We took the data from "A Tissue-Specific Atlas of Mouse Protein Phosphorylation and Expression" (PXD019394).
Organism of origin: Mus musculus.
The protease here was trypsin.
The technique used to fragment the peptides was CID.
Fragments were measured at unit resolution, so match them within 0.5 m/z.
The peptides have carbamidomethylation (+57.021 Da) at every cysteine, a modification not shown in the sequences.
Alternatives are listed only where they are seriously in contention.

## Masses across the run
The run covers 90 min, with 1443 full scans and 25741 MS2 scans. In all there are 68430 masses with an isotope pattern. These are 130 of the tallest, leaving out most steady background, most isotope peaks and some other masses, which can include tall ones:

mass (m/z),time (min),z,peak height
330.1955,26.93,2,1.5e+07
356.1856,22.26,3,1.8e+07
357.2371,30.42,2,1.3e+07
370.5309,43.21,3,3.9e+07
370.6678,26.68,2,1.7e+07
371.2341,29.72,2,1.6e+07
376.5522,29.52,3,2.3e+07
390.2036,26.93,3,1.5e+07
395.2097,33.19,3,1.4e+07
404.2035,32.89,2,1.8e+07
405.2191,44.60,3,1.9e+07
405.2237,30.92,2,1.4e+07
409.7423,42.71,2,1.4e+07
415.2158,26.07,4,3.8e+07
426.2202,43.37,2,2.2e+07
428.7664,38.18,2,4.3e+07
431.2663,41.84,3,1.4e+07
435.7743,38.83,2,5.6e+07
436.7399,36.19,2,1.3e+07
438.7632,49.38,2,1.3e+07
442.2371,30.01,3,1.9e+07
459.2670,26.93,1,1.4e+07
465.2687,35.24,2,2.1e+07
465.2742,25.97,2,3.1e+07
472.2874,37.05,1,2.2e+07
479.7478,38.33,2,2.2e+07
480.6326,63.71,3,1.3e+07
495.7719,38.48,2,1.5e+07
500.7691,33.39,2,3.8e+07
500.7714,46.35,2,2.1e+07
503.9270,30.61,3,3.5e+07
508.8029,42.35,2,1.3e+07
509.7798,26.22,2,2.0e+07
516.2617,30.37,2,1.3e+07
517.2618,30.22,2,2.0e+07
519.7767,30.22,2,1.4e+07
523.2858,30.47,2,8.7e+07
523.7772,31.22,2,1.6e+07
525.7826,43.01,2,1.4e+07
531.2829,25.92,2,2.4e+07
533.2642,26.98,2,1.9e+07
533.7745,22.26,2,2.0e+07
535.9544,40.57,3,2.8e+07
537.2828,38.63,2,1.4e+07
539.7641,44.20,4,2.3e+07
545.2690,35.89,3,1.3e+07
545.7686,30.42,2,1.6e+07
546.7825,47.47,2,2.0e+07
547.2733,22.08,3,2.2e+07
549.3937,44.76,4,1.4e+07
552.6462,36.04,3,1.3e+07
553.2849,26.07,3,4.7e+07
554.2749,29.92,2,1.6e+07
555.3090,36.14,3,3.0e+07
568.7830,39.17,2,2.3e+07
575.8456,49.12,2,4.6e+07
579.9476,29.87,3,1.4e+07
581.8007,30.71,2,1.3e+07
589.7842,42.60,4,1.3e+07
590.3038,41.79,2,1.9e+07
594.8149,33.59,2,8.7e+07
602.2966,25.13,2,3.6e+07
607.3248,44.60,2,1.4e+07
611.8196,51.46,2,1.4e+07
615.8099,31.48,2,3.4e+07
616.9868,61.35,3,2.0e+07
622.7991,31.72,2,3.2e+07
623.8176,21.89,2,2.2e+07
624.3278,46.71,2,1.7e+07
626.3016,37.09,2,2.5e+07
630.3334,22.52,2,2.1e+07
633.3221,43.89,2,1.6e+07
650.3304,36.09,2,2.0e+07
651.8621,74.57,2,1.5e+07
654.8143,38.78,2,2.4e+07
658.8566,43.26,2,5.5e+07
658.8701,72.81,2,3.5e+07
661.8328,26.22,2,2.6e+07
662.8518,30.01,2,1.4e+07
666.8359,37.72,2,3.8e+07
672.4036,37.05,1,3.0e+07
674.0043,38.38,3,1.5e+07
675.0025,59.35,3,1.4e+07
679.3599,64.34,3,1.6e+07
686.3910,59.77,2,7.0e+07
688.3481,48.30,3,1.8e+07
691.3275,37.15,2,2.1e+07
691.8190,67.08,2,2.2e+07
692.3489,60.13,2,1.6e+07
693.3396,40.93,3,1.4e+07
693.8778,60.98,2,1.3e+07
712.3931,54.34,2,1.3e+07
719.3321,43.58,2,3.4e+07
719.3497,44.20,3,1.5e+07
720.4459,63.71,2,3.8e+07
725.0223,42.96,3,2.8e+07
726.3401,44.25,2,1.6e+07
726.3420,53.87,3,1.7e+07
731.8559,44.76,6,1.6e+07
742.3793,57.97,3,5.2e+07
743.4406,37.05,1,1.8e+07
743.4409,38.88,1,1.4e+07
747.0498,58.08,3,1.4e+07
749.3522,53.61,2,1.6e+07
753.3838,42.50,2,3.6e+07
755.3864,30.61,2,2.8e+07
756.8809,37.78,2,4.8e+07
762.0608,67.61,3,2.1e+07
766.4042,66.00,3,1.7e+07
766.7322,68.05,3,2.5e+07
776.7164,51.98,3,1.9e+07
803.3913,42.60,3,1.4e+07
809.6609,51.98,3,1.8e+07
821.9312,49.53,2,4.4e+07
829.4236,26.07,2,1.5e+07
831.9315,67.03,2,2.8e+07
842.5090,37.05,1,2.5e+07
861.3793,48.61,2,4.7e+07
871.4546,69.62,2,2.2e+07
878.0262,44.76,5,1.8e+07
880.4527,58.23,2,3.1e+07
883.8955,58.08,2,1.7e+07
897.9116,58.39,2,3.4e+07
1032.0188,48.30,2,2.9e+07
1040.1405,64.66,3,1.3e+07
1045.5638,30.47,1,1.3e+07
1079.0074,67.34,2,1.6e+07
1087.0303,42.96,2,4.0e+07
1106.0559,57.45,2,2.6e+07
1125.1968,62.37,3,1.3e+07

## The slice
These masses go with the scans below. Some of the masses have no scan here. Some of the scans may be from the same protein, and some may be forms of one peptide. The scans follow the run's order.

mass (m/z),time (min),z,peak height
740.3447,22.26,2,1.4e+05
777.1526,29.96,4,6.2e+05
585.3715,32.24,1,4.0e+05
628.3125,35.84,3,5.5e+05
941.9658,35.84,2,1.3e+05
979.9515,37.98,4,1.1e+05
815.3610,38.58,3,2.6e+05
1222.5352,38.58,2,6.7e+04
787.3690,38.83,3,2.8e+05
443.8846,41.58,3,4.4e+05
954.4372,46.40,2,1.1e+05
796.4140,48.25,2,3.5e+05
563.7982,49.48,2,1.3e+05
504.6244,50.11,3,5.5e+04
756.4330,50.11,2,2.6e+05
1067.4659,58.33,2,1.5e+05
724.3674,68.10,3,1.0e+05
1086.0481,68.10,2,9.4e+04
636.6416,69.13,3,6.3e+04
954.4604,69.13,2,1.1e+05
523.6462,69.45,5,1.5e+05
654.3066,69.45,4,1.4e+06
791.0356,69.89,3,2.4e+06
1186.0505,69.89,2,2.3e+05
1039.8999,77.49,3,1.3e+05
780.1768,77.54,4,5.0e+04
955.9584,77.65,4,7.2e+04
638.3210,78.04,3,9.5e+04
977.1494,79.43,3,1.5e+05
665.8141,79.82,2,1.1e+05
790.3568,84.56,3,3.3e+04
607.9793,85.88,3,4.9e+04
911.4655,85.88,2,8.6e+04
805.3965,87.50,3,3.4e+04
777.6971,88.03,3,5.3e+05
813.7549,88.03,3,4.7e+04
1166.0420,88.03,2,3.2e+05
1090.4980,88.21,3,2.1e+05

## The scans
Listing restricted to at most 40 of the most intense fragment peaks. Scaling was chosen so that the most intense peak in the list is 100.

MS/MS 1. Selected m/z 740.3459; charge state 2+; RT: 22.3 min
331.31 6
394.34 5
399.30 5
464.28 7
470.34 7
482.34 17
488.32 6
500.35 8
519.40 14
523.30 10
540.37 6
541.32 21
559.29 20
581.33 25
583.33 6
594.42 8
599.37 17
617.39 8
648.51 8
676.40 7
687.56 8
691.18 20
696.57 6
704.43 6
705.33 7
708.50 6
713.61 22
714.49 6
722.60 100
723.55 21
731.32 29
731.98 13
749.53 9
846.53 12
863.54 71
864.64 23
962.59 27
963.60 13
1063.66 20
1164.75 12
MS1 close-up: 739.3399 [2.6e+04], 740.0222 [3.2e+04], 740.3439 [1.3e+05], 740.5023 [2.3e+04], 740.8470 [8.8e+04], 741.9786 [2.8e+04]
Possible peptides:
- EGETTVNTETSSPK (confidence 0.99)
From: Serine/threonine-protein kinase WNK3 (Wnk3, Q80XP9)
Fragment ions: 331.31 = y3; 399.30 = b4-H2O; 500.35 = b5-H2O; 519.40 = y5; 599.37 = b6-H2O; 617.39 = b6; 648.51 = y6; 749.53 = y7; 846.53 = y8-NH3; 863.54 = y8; 864.64 = y8 13C; 962.59 = y9; 963.60 = y9 13C; 1063.66 = y10; 1164.75 = y11

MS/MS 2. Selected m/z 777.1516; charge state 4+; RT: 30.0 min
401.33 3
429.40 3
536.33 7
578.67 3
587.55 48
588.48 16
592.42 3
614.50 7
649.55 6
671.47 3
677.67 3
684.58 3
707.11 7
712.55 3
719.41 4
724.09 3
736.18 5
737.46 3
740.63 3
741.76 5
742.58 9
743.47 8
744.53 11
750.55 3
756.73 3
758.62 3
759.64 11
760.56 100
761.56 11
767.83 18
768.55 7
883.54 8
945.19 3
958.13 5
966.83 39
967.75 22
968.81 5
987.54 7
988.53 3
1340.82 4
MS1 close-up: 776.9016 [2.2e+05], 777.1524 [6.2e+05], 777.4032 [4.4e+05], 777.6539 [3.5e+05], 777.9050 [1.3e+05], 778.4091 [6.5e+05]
Possible peptides:
- KQELDSSQAPQQPGKPPDPGRPPQHGLSK as its M+1 isotope (confidence 0.45)
- KQELDSSQAPQQPGKPPDPGRPPQ[+0.9840]HGLSK (confidence 0.20)
From: Protein piccolo (Pclo, Q9QYX7), if the peptide is right
Fragment ions (best match): 587.55 = y11(2+); 614.50 = b5; 760.56 = a7; 966.83 = b18(2+); 987.54 = b9; 988.53 = b9 13C; 1340.82 = b12

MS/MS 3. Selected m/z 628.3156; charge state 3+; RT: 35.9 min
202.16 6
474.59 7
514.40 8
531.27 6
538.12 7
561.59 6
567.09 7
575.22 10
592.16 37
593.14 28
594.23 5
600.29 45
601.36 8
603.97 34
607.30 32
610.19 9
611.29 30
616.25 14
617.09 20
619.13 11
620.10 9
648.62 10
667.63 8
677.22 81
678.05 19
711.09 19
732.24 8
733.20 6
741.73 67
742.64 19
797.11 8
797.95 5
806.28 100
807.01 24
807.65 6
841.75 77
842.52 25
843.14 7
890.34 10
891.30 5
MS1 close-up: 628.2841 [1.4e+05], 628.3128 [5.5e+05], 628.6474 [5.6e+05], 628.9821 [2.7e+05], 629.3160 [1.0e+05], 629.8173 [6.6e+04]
Possible peptides:
- NSAEEGLPANSALDNRPK (confidence 0.99)
From: 1-phosphatidylinositol 3-phosphate 5-kinase (Pikfyve, Q9Z1T6)
Fragment ions: 202.16 = b2; 514.40 = y4; 531.27 = b5; 561.59 = y16(3+); 592.16 = y11(2+); 611.29 = y5-H2O; 648.62 = y12(2+); 677.22 = y13(2+); 741.73 = y14(2+); 797.11 = y15-H2O(2+); 806.28 = y15(2+); 841.75 = y16(2+)

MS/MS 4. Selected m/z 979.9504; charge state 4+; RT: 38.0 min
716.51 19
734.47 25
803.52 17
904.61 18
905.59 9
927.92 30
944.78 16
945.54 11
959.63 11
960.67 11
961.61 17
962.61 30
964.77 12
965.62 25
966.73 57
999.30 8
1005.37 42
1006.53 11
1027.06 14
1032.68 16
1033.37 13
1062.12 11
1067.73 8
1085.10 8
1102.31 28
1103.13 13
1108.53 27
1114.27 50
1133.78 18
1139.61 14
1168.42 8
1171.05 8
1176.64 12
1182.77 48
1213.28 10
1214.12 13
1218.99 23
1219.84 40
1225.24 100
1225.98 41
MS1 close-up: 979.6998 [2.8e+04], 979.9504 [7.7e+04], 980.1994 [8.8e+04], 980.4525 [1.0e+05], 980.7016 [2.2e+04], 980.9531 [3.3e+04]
Possible peptides:
- GDTSSEPTAGPVLHSDTSSHPTVAYSSNQTTSSQEQPK as its M+1 isotope (confidence 0.55)
From: Serine/threonine-protein kinase WNK3 (Wnk3, Q80XP9), if the peptide is right
Fragment ions: 716.51 = y6; 803.52 = y7; 904.61 = y8; 905.59 = y8 13C; 1114.27 = y32(3+); 1225.24 = b36(3+)

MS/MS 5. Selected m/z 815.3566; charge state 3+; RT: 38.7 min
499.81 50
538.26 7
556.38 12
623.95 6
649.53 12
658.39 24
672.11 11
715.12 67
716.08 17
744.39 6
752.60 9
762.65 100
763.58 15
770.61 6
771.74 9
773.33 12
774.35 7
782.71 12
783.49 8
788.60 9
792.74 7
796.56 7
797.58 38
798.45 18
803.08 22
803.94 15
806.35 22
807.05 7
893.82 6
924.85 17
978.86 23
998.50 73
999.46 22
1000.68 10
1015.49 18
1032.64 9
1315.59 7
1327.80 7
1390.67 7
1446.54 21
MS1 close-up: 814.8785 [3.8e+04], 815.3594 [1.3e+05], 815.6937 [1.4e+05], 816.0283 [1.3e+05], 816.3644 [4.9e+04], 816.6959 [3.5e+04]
Possible peptides:
- GEEGASQEQVSGSSLPQDPECPR (confidence 0.90)
From: 1-phosphatidylinositol 3-phosphate 5-kinase (Pikfyve, Q9Z1T6)
Fragment ions: 499.81 = y8(2+); 556.38 = y9(2+); 623.95 = b13(2+); 658.39 = y5; 672.11 = y12(2+); 715.12 = b15-H2O(2+) or y13(2+); 773.33 = y6; 774.35 = y6 13C; 998.50 = y8; 999.46 = y8 13C; 1015.49 = b10; 1315.59 = b14-H2O; 1446.54 = b15

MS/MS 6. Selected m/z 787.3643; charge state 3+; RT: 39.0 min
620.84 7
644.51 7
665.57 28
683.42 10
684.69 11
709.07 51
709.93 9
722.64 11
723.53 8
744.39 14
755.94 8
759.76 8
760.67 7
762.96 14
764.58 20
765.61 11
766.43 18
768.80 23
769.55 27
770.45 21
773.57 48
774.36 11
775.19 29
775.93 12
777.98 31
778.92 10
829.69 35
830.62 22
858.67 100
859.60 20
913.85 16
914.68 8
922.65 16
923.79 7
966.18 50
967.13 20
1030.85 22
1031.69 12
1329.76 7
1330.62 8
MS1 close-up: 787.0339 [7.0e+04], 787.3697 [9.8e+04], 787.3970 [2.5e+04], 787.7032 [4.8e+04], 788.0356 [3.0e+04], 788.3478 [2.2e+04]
Possible peptides:
- EGLESQGLEPQDEVDGGDTQKK as its M+1 isotope (confidence 0.25)
- EGLESQGLEPQDEVDGGDTQ[+0.9840]KK (confidence 0.25)
- EGLESQGLEPQ[+0.9840]DEVDGGDTQKK (confidence 0.20)
- EGLESQ[+0.9840]GLEPQDEVDGGDTQKK (confidence 0.10)
From: 1-phosphatidylinositol 3-phosphate 5-kinase (Pikfyve, Q9Z1T6)
Fragment ions (best match): 683.42 = b7-H2O; 709.07 = y13(2+); 744.39 = y21(3+); 764.58 = y14-H2O(2+); 773.57 = y14(2+); 829.69 = y15(2+); 858.67 = y16(2+); 922.65 = y17(2+); 966.18 = y18(2+); 1030.85 = y19(2+)

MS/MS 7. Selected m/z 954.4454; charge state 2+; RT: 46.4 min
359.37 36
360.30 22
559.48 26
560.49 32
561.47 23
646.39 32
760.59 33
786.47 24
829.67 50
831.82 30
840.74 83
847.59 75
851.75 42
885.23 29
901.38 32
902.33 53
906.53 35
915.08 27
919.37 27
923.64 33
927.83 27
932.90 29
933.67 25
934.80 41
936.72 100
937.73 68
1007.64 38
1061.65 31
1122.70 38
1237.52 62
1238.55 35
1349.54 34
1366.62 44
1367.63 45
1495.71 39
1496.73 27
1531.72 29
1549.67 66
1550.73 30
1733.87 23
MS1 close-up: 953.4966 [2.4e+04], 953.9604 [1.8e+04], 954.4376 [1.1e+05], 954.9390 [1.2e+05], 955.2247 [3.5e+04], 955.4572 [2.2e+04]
Possible peptides:
- VELAEEDDCSNSSLALR (confidence 0.90)
From: Serine/threonine-protein kinase WNK3 (Wnk3, Q80XP9)
Fragment ions: 359.37 = y3; 559.48 = y5; 646.39 = y6; 760.59 = y7; 786.47 = b7; 840.74 = y15(2+); 847.59 = y8; 901.38 = b8; 1007.64 = y9; 1061.65 = b9; 1122.70 = y10; 1237.52 = y11; 1238.55 = y11 13C; 1349.54 = b12; 1366.62 = y12; 1367.63 = y12 13C; 1495.71 = y13; 1496.73 = y13 13C; 1531.72 = b14-H2O; 1549.67 = b14; 1550.73 = b14 13C; 1733.87 = b16

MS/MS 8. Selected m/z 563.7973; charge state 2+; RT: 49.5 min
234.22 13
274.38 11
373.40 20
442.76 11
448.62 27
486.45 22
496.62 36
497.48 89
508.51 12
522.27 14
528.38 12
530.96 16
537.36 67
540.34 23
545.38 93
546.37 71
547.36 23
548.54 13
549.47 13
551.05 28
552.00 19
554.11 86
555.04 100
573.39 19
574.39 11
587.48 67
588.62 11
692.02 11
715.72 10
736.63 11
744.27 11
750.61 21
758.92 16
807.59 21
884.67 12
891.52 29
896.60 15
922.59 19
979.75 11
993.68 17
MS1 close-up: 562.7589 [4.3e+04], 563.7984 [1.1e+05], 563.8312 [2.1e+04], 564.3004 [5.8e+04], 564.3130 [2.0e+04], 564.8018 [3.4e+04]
Possible peptides:
- FGDGYTIVVR (confidence 0.99)
From: Phospholipid-transporting ATPase ABCA1 (Abca1, P41233)
Fragment ions: 274.38 = y2; 373.40 = y3; 486.45 = y4; 522.27 = b5-H2O; 540.34 = b5; 555.04 = p-H2O(2+); 587.48 = y5; 588.62 = y5 13C; 750.61 = y6; 807.59 = y7; 922.59 = y8; 979.75 = y9

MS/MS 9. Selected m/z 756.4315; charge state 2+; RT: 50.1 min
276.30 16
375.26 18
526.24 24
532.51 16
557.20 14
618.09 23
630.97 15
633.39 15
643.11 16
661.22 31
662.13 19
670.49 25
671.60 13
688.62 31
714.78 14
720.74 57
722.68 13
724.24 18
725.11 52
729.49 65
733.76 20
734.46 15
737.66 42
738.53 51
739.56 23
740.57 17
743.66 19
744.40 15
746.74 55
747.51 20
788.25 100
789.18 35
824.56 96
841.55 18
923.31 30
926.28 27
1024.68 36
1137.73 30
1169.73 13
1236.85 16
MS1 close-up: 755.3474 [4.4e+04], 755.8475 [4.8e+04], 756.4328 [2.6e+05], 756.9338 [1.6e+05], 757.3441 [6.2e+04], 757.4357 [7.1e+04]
Possible peptides:
- FQVITVPQQQPVK (confidence 0.99)
From: Serine/threonine-protein kinase WNK3 (Wnk3, Q80XP9)
Fragment ions: 276.30 = b2; 375.26 = b3; 670.49 = b6-H2O; 671.60 = b6-H2O 13C; 688.62 = b6; 824.56 = y7; 1024.68 = y9; 1137.73 = y10; 1169.73 = b10; 1236.85 = y11

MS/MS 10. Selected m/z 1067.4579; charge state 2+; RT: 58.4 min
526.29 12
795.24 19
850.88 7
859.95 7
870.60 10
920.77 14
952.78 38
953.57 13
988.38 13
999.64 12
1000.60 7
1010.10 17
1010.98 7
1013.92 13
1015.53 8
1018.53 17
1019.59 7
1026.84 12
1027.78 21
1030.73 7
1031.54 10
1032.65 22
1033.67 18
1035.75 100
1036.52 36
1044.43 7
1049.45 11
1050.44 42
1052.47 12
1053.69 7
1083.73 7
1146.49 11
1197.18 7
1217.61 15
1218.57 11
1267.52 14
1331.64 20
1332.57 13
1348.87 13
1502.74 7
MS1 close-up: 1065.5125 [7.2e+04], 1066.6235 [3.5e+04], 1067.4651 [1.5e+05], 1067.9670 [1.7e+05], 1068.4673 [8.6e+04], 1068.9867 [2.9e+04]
Possible peptides:
- DDWESGLNAM[+15.9949]ECALHLEK (confidence 0.90)
From: Ferritin heavy chain (Fth1, P09528)
Fragment ions: 526.29 = y4; 870.60 = y7; 952.78 = y16(2+); 988.38 = b9; 999.64 = y8; 1000.60 = y8 13C; 1010.10 = y17(2+); 1146.49 = y9; 1217.61 = y10; 1218.57 = y10 13C; 1331.64 = y11; 1332.57 = y11 13C

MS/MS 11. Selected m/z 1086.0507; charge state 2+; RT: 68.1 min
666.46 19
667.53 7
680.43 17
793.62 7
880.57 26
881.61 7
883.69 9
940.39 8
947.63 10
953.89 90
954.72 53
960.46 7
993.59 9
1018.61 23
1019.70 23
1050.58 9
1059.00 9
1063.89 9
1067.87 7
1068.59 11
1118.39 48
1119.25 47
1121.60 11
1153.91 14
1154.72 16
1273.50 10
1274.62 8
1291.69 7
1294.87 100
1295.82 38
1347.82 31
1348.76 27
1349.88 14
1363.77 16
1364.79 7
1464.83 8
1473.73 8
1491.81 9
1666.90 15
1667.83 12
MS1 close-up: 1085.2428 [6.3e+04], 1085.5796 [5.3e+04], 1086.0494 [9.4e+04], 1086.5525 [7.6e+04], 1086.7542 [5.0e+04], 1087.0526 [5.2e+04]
Possible peptides:
- EYLVSDTGGQQLSISDAFIK (confidence 0.99)
From: 1-phosphatidylinositol 3-phosphate 5-kinase (Pikfyve, Q9Z1T6)
Fragment ions: 680.43 = y6; 793.62 = y7; 880.57 = y8; 881.61 = y8 13C; 883.69 = y17(2+); 940.39 = y18(2+); 993.59 = y9; 1050.58 = b10; 1121.60 = y10; 1291.69 = b12; 1363.77 = y13; 1364.79 = y13 13C; 1464.83 = y14; 1473.73 = b14-H2O; 1491.81 = b14; 1666.90 = y16; 1667.83 = y16 13C

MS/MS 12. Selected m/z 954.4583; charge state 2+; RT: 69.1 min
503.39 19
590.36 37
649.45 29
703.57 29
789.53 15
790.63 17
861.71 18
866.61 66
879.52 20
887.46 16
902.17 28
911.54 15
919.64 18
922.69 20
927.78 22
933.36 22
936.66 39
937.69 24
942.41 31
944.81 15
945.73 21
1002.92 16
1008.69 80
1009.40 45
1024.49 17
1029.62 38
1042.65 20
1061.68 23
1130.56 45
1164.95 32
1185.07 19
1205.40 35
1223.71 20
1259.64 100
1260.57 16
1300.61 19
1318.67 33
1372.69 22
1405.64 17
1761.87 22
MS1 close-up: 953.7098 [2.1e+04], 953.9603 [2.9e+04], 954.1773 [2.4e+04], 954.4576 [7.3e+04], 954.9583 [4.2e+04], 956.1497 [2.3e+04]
Possible peptides:
- LCDFIETYYLSEQVK (confidence 0.99)
From: Ferritin heavy chain (Fth1, P09528)
Fragment ions: 503.39 = y4; 590.36 = y5; 649.45 = b5; 703.57 = y6; 866.61 = y7; 879.52 = b7; 945.73 = p-H2O(2+); 1024.49 = b8-H2O; 1029.62 = y8; 1042.65 = b8; 1130.56 = y9; 1205.40 = b9; 1259.64 = y10; 1260.57 = y10 13C; 1300.61 = b10-H2O; 1318.67 = b10; 1372.69 = y11; 1405.64 = b11; 1761.87 = b14

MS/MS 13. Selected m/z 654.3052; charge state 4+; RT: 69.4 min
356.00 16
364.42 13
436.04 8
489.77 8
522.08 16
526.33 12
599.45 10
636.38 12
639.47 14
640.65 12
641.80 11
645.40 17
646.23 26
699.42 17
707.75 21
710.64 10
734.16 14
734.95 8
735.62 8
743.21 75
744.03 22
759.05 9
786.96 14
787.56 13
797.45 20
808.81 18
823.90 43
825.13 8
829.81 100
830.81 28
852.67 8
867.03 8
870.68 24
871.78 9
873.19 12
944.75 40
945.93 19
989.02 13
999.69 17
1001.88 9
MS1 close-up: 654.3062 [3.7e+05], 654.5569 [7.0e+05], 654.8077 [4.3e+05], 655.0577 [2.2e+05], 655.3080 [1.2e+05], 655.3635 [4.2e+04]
Against scan 10, this peptide measures about 480.29 Da heavier. Recurring here: that scan's y4, y7 and y8.
Possible peptides:
- KPDRDDWESGLNAMECALHLEK (confidence 0.99)
From: Ferritin heavy chain (Fth1, P09528)
Fragment ions: 364.42 = b6(2+); 436.04 = y7(2+); 522.08 = b8(2+); 526.33 = y4; 639.47 = y5; 707.75 = b12(2+); 710.64 = y6; 734.16 = b13-H2O(2+); 743.21 = b13(2+); 759.05 = y19(3+); 786.96 = y14(2+); 797.45 = y20(3+); 808.81 = b14(2+); 829.81 = y21(3+); 852.67 = y7-H2O; 870.68 = y7; 871.78 = y7 13C; 873.19 = b15(2+); 944.75 = y16(2+); 999.69 = y8

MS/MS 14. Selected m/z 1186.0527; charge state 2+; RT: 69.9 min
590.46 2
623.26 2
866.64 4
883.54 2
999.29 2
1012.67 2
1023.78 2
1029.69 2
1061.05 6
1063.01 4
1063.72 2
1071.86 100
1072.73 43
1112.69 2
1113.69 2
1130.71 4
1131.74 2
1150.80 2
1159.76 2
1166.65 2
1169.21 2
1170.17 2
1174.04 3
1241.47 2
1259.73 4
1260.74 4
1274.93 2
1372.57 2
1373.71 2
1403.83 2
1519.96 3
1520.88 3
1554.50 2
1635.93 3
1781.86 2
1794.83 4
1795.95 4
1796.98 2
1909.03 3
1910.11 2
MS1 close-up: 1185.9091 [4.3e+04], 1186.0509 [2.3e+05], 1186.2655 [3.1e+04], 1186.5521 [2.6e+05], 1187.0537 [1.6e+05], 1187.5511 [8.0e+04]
Compared with scan 12, this peptide measures about 463.19 Da heavier. Shared peaks include scan 12's y5, y7, y8, y9 and y10. Shifted by that mass: scan 12's b10 to 1781.86 (b14 here).
Possible peptides:
- NDPHLCDFIETYYLSEQVK (confidence 0.99)
From: Ferritin heavy chain (Fth1, P09528)
Fragment ions: 590.46 = y5; 866.64 = y7; 1012.67 = y8-NH3; 1029.69 = y8; 1071.86 = y17(2+); 1113.69 = y9-NH3; 1130.71 = y9; 1131.74 = y9 13C; 1241.47 = b10; 1259.73 = y10; 1260.74 = y10 13C; 1519.96 = y12; 1781.86 = b14; 1794.83 = y14; 1795.95 = y14 13C

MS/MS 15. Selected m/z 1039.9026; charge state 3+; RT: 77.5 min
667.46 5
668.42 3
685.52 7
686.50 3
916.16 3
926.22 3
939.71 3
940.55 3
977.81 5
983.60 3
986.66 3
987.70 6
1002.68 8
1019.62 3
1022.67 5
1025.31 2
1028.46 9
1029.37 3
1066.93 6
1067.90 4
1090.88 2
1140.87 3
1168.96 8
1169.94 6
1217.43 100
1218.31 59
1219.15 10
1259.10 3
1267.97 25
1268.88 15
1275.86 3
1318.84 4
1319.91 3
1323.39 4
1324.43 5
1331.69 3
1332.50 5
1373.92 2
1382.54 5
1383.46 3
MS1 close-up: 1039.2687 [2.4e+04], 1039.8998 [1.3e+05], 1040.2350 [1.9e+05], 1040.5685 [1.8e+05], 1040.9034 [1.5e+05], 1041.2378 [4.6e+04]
Possible peptides:
- AVIATQTPGFEPAVILPATILESDGERPPK (confidence 0.60)
From: Serine/threonine-protein kinase WNK3 (Wnk3, Q80XP9), if the peptide is right
Fragment ions: 667.46 = b7-H2O; 685.52 = b7; 686.50 = b7 13C; 986.66 = b10; 1066.93 = y20(2+); 1168.96 = y22(2+); 1217.43 = y23(2+); 1267.97 = y24(2+)

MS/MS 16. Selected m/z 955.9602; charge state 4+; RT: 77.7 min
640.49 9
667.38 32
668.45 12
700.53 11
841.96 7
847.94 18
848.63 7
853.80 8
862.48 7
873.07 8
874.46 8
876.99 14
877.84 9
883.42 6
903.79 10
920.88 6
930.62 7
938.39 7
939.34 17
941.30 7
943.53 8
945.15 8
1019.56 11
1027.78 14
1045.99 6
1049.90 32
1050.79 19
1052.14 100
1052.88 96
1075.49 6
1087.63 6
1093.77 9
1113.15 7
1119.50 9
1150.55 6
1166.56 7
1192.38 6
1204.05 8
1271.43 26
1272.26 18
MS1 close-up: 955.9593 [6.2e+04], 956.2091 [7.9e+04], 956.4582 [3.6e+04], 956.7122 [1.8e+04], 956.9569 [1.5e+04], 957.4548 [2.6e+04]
Possible peptides:
- HESNQAPPSPFSPDGSSPLLQMPAEFFHPAVSASQK as its M+1 isotope (confidence 0.50)
- HESNQAPPSPFSPDGSSPLLQMPAEFFHPAVSASQ[+0.9840]K (confidence 0.05)
From: Voltage-dependent T-type calcium channel subunit alpha (Cacna1i, E9Q7P2), if the peptide is right
Fragment ions (best match): 640.49 = b12(2+); 667.38 = b6; 668.45 = b6 13C; 847.94 = y24(3+); 876.99 = y25(3+); 1019.56 = y29(3+); 1049.90 = y19(2+); 1052.14 = y30(3+); 1087.63 = b21(2+); 1271.43 = y24(2+)

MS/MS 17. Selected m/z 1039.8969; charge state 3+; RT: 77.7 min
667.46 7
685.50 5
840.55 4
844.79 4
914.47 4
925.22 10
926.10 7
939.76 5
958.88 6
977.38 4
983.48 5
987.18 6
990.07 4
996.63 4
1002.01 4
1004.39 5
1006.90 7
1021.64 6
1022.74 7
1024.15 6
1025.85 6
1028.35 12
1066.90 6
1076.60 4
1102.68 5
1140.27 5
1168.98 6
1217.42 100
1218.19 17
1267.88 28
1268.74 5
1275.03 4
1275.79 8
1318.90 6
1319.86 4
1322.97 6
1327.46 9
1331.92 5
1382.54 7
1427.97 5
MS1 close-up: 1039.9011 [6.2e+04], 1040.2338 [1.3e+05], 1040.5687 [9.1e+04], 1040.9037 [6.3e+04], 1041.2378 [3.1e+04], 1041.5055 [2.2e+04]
Possible peptides:
- AVIATQTPGFEPAVILPATILESDGERPPK (confidence 0.90)
From: Serine/threonine-protein kinase WNK3 (Wnk3, Q80XP9)
Fragment ions: 667.46 = b7-H2O; 685.50 = b7; 1002.01 = y19(2+); 1140.27 = y21(2+); 1217.42 = y23(2+); 1267.88 = y24(2+); 1331.92 = y25(2+)

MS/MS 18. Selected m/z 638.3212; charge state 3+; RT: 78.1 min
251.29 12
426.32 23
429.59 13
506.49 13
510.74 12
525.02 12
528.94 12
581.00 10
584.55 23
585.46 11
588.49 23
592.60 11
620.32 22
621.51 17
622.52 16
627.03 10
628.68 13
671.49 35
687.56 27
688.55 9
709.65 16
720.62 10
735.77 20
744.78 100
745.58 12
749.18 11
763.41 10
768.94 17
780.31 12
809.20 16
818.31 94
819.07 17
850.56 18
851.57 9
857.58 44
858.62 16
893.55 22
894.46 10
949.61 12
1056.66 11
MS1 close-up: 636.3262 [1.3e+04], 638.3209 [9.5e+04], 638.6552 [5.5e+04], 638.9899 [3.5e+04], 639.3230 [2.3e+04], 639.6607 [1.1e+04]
Possible peptides:
- DYFPEQIYWSPLLNK (confidence 0.99)
From: 1-phosphatidylinositol 3-phosphate 5-kinase (Pikfyve, Q9Z1T6)
Fragment ions: 251.29 = a2; 426.32 = b3; 429.59 = y7(2+); 528.94 = b8(2+); 584.55 = y5; 585.46 = y5 13C; 671.49 = y6; 744.78 = y12(2+); 763.41 = b6-NH3; 780.31 = b6; 809.20 = y13-H2O(2+); 818.31 = y13(2+); 857.58 = y7; 858.62 = y7 13C; 893.55 = b7; 894.46 = b7 13C; 1056.66 = b8

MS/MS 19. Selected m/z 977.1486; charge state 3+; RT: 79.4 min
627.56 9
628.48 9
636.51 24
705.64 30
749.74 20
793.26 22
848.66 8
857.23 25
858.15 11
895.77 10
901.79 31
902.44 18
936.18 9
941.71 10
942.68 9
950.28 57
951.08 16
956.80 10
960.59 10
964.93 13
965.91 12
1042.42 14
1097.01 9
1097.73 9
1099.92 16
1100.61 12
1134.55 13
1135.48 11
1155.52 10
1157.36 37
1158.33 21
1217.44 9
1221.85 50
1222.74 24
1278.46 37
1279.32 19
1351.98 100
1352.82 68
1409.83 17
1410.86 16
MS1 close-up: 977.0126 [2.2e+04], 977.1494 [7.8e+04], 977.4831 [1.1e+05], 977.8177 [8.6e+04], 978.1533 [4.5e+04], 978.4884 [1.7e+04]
Possible peptides:
- NIFLEDDLAWQSLIHPDSSNSALSTR (confidence 0.99)
From: 1-phosphatidylinositol 3-phosphate 5-kinase (Pikfyve, Q9Z1T6)
Fragment ions: 636.51 = y12(2+); 749.74 = y14(2+); 793.26 = y15(2+); 857.23 = y16(2+); 901.79 = y24(3+); 950.28 = y17(2+); 960.59 = b8; 1042.42 = y19(2+); 1099.92 = y20(2+); 1134.55 = y11; 1135.48 = y11 13C; 1157.36 = y21(2+); 1217.44 = b10; 1221.85 = y22(2+); 1278.46 = y23(2+); 1351.98 = y24(2+)

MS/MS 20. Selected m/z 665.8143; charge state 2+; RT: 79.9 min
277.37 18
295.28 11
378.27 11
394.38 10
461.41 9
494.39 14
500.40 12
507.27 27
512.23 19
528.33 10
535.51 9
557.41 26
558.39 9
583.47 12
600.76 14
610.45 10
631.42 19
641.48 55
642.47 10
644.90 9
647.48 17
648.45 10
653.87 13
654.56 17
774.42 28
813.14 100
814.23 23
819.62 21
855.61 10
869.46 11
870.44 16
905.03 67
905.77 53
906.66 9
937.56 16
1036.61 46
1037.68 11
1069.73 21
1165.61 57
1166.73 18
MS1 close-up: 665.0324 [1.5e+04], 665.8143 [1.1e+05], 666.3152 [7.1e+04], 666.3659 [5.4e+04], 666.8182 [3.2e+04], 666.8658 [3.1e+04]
Possible peptides:
- ELPTAFDYVEF (confidence 0.99)
From: Spectrin alpha chain, non-erythrocytic 1 (Sptan1, P16546)
Fragment ions: 295.28 = y2; 394.38 = y3; 494.39 = b5-H2O; 512.23 = b5; 557.41 = y4; 558.39 = y4 13C; 631.42 = a6; 641.48 = b6-H2O; 642.47 = b6-H2O 13C; 774.42 = b7; 937.56 = b8; 1036.61 = b9; 1037.68 = b9 13C; 1165.61 = b10; 1166.73 = b10 13C

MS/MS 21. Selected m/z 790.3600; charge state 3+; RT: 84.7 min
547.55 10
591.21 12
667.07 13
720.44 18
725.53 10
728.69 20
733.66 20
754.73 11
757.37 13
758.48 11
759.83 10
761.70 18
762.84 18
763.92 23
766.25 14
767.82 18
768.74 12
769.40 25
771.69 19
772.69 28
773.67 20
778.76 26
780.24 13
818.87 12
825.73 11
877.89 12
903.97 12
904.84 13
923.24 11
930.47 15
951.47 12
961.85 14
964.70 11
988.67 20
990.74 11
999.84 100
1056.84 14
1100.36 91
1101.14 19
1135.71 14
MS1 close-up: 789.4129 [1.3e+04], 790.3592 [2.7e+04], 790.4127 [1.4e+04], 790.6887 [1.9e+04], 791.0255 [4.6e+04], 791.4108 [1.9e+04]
Possible peptides:
- VASNPYTWFTM[+15.9949]EALEETWR, carrying a sodium ion in place of a proton (+21.982 Da) at an undetermined site (confidence 0.90)
From: Spectrin alpha chain, non-erythrocytic 1 (Sptan1, P16546)
Fragment ions: 720.44 = y5; 733.66 = b7 or b12(2+); 825.73 = b14(2+); 904.84 = y7; 999.84 = y15(2+); 1056.84 = y16(2+); 1100.36 = y17(2+); 1135.71 = y18(2+)

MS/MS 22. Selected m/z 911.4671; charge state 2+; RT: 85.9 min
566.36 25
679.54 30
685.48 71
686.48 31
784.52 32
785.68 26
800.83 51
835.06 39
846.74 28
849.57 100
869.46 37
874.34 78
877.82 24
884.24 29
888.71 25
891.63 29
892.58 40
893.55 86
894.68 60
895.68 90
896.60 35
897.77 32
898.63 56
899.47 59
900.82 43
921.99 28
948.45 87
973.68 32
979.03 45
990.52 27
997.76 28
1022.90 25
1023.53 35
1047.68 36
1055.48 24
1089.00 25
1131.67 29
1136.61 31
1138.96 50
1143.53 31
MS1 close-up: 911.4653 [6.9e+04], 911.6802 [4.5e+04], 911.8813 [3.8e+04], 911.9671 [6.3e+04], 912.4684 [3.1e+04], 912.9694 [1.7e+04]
Possible peptides:
- DDTSNELVVGIIDYIR (confidence 0.90)
From: 1-phosphatidylinositol 3-phosphate 5-kinase (Pikfyve, Q9Z1T6)
Fragment ions: 566.36 = y4; 679.54 = y5; 849.57 = y7; 874.34 = b8; 948.45 = y8; 1047.68 = y9; 1143.53 = b11

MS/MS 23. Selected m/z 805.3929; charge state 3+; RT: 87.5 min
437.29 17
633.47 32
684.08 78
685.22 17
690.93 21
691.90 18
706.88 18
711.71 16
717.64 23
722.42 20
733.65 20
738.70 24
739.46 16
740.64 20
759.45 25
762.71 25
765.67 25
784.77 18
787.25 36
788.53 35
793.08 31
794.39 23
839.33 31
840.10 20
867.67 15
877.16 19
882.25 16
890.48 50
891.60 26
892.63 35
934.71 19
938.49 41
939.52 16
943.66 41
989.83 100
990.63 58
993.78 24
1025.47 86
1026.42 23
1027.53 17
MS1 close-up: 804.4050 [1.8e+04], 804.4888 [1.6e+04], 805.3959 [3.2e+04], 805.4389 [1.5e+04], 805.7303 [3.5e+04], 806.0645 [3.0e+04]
Possible peptides: unknown

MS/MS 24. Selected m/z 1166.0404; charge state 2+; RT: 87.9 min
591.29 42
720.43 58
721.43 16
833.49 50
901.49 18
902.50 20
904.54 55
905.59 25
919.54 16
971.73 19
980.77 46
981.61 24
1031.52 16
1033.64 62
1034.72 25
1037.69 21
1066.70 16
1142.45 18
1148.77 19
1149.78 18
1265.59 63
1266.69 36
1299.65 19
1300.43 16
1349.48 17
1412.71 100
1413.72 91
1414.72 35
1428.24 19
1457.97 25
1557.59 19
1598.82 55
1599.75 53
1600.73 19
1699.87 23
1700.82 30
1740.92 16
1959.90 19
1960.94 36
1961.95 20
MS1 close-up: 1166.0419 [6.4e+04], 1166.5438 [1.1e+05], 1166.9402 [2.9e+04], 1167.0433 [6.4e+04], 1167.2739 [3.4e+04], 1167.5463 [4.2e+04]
Compared with scan 21, the neutral mass is about 37.99 Da lighter. Recurring here: that scan's y5 and y7. Moved by the same mass, divided by the ion's charge: scan 21's y15(2+) to 980.77, y16(2+) to 1037.69.
Possible peptides:
- VASNPYTWFTMEALEETWR (confidence 0.99)
From: Spectrin alpha chain, non-erythrocytic 1 (Sptan1, P16546)
Fragment ions: 591.29 = y4; 720.43 = y5; 721.43 = y5 13C; 833.49 = y6; 901.49 = b8-H2O; 902.50 = b8-NH3; 904.54 = y7; 905.59 = y7 13C; 919.54 = b8; 971.73 = y15-H2O(2+); 980.77 = y15(2+); 1033.64 = y8; 1034.72 = y8 13C; 1037.69 = y16(2+); 1066.70 = b9; 1265.59 = y10; 1266.69 = y10 13C; 1412.71 = y11; 1413.72 = y11 13C; 1598.82 = y12; 1599.75 = y12 13C; 1699.87 = y13; 1740.92 = b15; 1959.90 = y15

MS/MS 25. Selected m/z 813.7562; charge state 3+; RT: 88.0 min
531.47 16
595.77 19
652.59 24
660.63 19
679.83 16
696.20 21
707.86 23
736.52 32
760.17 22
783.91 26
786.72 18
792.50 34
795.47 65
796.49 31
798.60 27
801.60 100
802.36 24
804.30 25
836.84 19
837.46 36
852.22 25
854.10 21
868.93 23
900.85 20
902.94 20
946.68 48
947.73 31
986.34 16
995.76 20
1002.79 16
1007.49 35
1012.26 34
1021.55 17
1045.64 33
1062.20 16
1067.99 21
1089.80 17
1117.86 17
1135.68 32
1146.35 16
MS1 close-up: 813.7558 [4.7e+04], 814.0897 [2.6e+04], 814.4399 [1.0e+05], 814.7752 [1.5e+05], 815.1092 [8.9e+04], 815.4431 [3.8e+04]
Possible peptides:
- LM[+15.9949]SSSVDTPQQLQSIFESLIAK as its M+1 isotope (confidence 0.90)
From: 1-phosphatidylinositol 3-phosphate 5-kinase (Pikfyve, Q9Z1T6)
Fragment ions: 531.47 = y5; 595.77 = b11(2+); 652.59 = b12(2+); 660.63 = y6; 736.52 = b7; 760.17 = b14(2+); 801.60 = y14(2+); 837.46 = b8; 852.22 = y15(2+); 1002.79 = y18(2+); 1007.49 = y9; 1089.80 = y20(2+); 1135.68 = y10

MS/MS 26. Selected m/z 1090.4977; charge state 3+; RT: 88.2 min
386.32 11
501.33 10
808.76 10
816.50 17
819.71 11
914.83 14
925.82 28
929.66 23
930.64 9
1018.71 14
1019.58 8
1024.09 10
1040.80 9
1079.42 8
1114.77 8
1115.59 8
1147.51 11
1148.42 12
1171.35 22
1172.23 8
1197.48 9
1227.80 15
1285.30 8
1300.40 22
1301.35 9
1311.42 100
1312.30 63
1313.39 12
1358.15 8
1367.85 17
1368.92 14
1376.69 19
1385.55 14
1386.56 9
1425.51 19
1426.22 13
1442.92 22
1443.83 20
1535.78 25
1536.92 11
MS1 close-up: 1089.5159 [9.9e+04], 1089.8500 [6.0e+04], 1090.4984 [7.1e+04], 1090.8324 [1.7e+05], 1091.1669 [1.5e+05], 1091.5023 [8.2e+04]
Possible peptides:
- SLGYDLPMVEEGEPDPEFEAILDTVDPNR plus a sodium ion in place of a proton (+21.982 Da), site not determined (confidence 0.40)
From: Spectrin alpha chain, non-erythrocytic 1 (Sptan1, P16546), if the peptide is right
Fragment ions: 386.32 = y3; 501.33 = y4; 808.76 = y14(2+); 816.50 = y7; 914.83 = y16(2+); 929.66 = y8; 930.64 = y8 13C; 1018.71 = y18(2+); 1079.42 = b19(2+); 1114.77 = b20(2+); 1147.51 = y20(2+); 1171.35 = b21(2+); 1197.48 = y21(2+); 1227.80 = b22(2+); 1285.30 = b23(2+); 1311.42 = y23(2+); 1367.85 = y24(2+); 1385.55 = b25(2+); 1425.51 = y25(2+); 1442.92 = b26(2+) or b13

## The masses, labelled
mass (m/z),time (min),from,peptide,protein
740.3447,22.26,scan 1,EGETTVNTETSSPK,Wnk3
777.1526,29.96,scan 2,KQELDSSQAPQQPGKPPDPGRPPQHGLSK as its M+1 isotope (only a guess),"Pclo, if the peptide is right"
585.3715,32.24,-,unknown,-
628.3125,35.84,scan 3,NSAEEGLPANSALDNRPK,Pikfyve
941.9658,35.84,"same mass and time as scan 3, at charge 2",NSAEEGLPANSALDNRPK,Pikfyve
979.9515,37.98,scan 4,GDTSSEPTAGPVLHSDTSSHPTVAYSSNQTTSSQEQPK as its M+1 isotope (uncertain),"Wnk3, if the peptide is right"
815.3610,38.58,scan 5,GEEGASQEQVSGSSLPQDPECPR,Pikfyve
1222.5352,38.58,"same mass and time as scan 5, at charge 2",GEEGASQEQVSGSSLPQDPECPR,Pikfyve
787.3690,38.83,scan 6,EGLESQGLEPQDEVDGGDTQKK as its M+1 isotope (modification uncertain),Pikfyve
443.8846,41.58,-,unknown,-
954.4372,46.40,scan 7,VELAEEDDCSNSSLALR,Wnk3
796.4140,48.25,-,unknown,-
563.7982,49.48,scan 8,FGDGYTIVVR,Abca1
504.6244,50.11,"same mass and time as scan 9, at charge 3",FQVITVPQQQPVK,Wnk3
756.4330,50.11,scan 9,FQVITVPQQQPVK,Wnk3
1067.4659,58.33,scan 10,DDWESGLNAM[+15.9949]ECALHLEK,Fth1
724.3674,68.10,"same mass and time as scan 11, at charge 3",EYLVSDTGGQQLSISDAFIK,Pikfyve
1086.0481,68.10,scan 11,EYLVSDTGGQQLSISDAFIK,Pikfyve
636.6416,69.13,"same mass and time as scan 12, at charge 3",LCDFIETYYLSEQVK,Fth1
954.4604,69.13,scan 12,LCDFIETYYLSEQVK,Fth1
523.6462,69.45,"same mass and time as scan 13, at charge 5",KPDRDDWESGLNAMECALHLEK,Fth1
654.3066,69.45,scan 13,KPDRDDWESGLNAMECALHLEK,Fth1
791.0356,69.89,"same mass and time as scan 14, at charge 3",NDPHLCDFIETYYLSEQVK,Fth1
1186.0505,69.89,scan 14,NDPHLCDFIETYYLSEQVK,Fth1
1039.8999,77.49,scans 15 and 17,AVIATQTPGFEPAVILPATILESDGERPPK,Wnk3
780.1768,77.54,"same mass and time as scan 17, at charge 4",AVIATQTPGFEPAVILPATILESDGERPPK,Wnk3
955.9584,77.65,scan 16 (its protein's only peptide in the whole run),HESNQAPPSPFSPDGSSPLLQMPAEFFHPAVSASQK as its M+1 isotope (uncertain),"Cacna1i, if the peptide is right (rests on one peptide)"
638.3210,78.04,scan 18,DYFPEQIYWSPLLNK,Pikfyve
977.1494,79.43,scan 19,NIFLEDDLAWQSLIHPDSSNSALSTR,Pikfyve
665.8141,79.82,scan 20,ELPTAFDYVEF,Sptan1
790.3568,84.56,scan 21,VASNPYTWFTM[+15.9949]EALEETWR with a sodium ion in place of a proton (+21.982 Da); the site is not settled,Sptan1
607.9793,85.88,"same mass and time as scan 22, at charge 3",DDTSNELVVGIIDYIR,Pikfyve
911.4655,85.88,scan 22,DDTSNELVVGIIDYIR,Pikfyve
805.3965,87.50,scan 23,unknown,-
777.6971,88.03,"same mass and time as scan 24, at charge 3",VASNPYTWFTMEALEETWR,Sptan1
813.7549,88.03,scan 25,LM[+15.9949]SSSVDTPQQLQSIFESLIAK as its M+1 isotope,Pikfyve
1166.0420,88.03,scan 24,VASNPYTWFTMEALEETWR,Sptan1
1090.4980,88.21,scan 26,SLGYDLPMVEEGEPDPEFEAILDTVDPNR + a sodium ion in place of a proton (+21.982 Da) (site open) (only a guess),"Sptan1, if the peptide is right"

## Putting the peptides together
- Scans 1, 7, 9 and 17: 4 peptides of Serine/threonine-protein kinase WNK3 (Wnk3, Q80XP9). These scans cover residues 412-428, 1028-1071 and 1306-1318 of its 1757 residues. Scans 4 and 15 may belong here too.
- Scans 3, 5, 6, 11, 18, 19, 22 and 25: 8 peptides of 1-phosphatidylinositol 3-phosphate 5-kinase (Pikfyve, Q9Z1T6). These scans cover residues 263-288, 546-565, 897-919, 1078-1092, 1471-1492, 1693-1710, 1780-1801 and 2023-2038 of its 2097 residues.
- Scans 10, 12, 13 and 14: 4 peptides of Ferritin heavy chain (Fth1, P09528). These scans cover residues 88-109 and 126-144 of its 182 residues.
- Scans 20, 21 and 24: 2 peptides of Spectrin alpha chain, non-erythrocytic 1 (Sptan1, P16546). These scans cover residues 2162-2180 and 2455-2465 of its 2472 residues. Scan 26 may belong here too.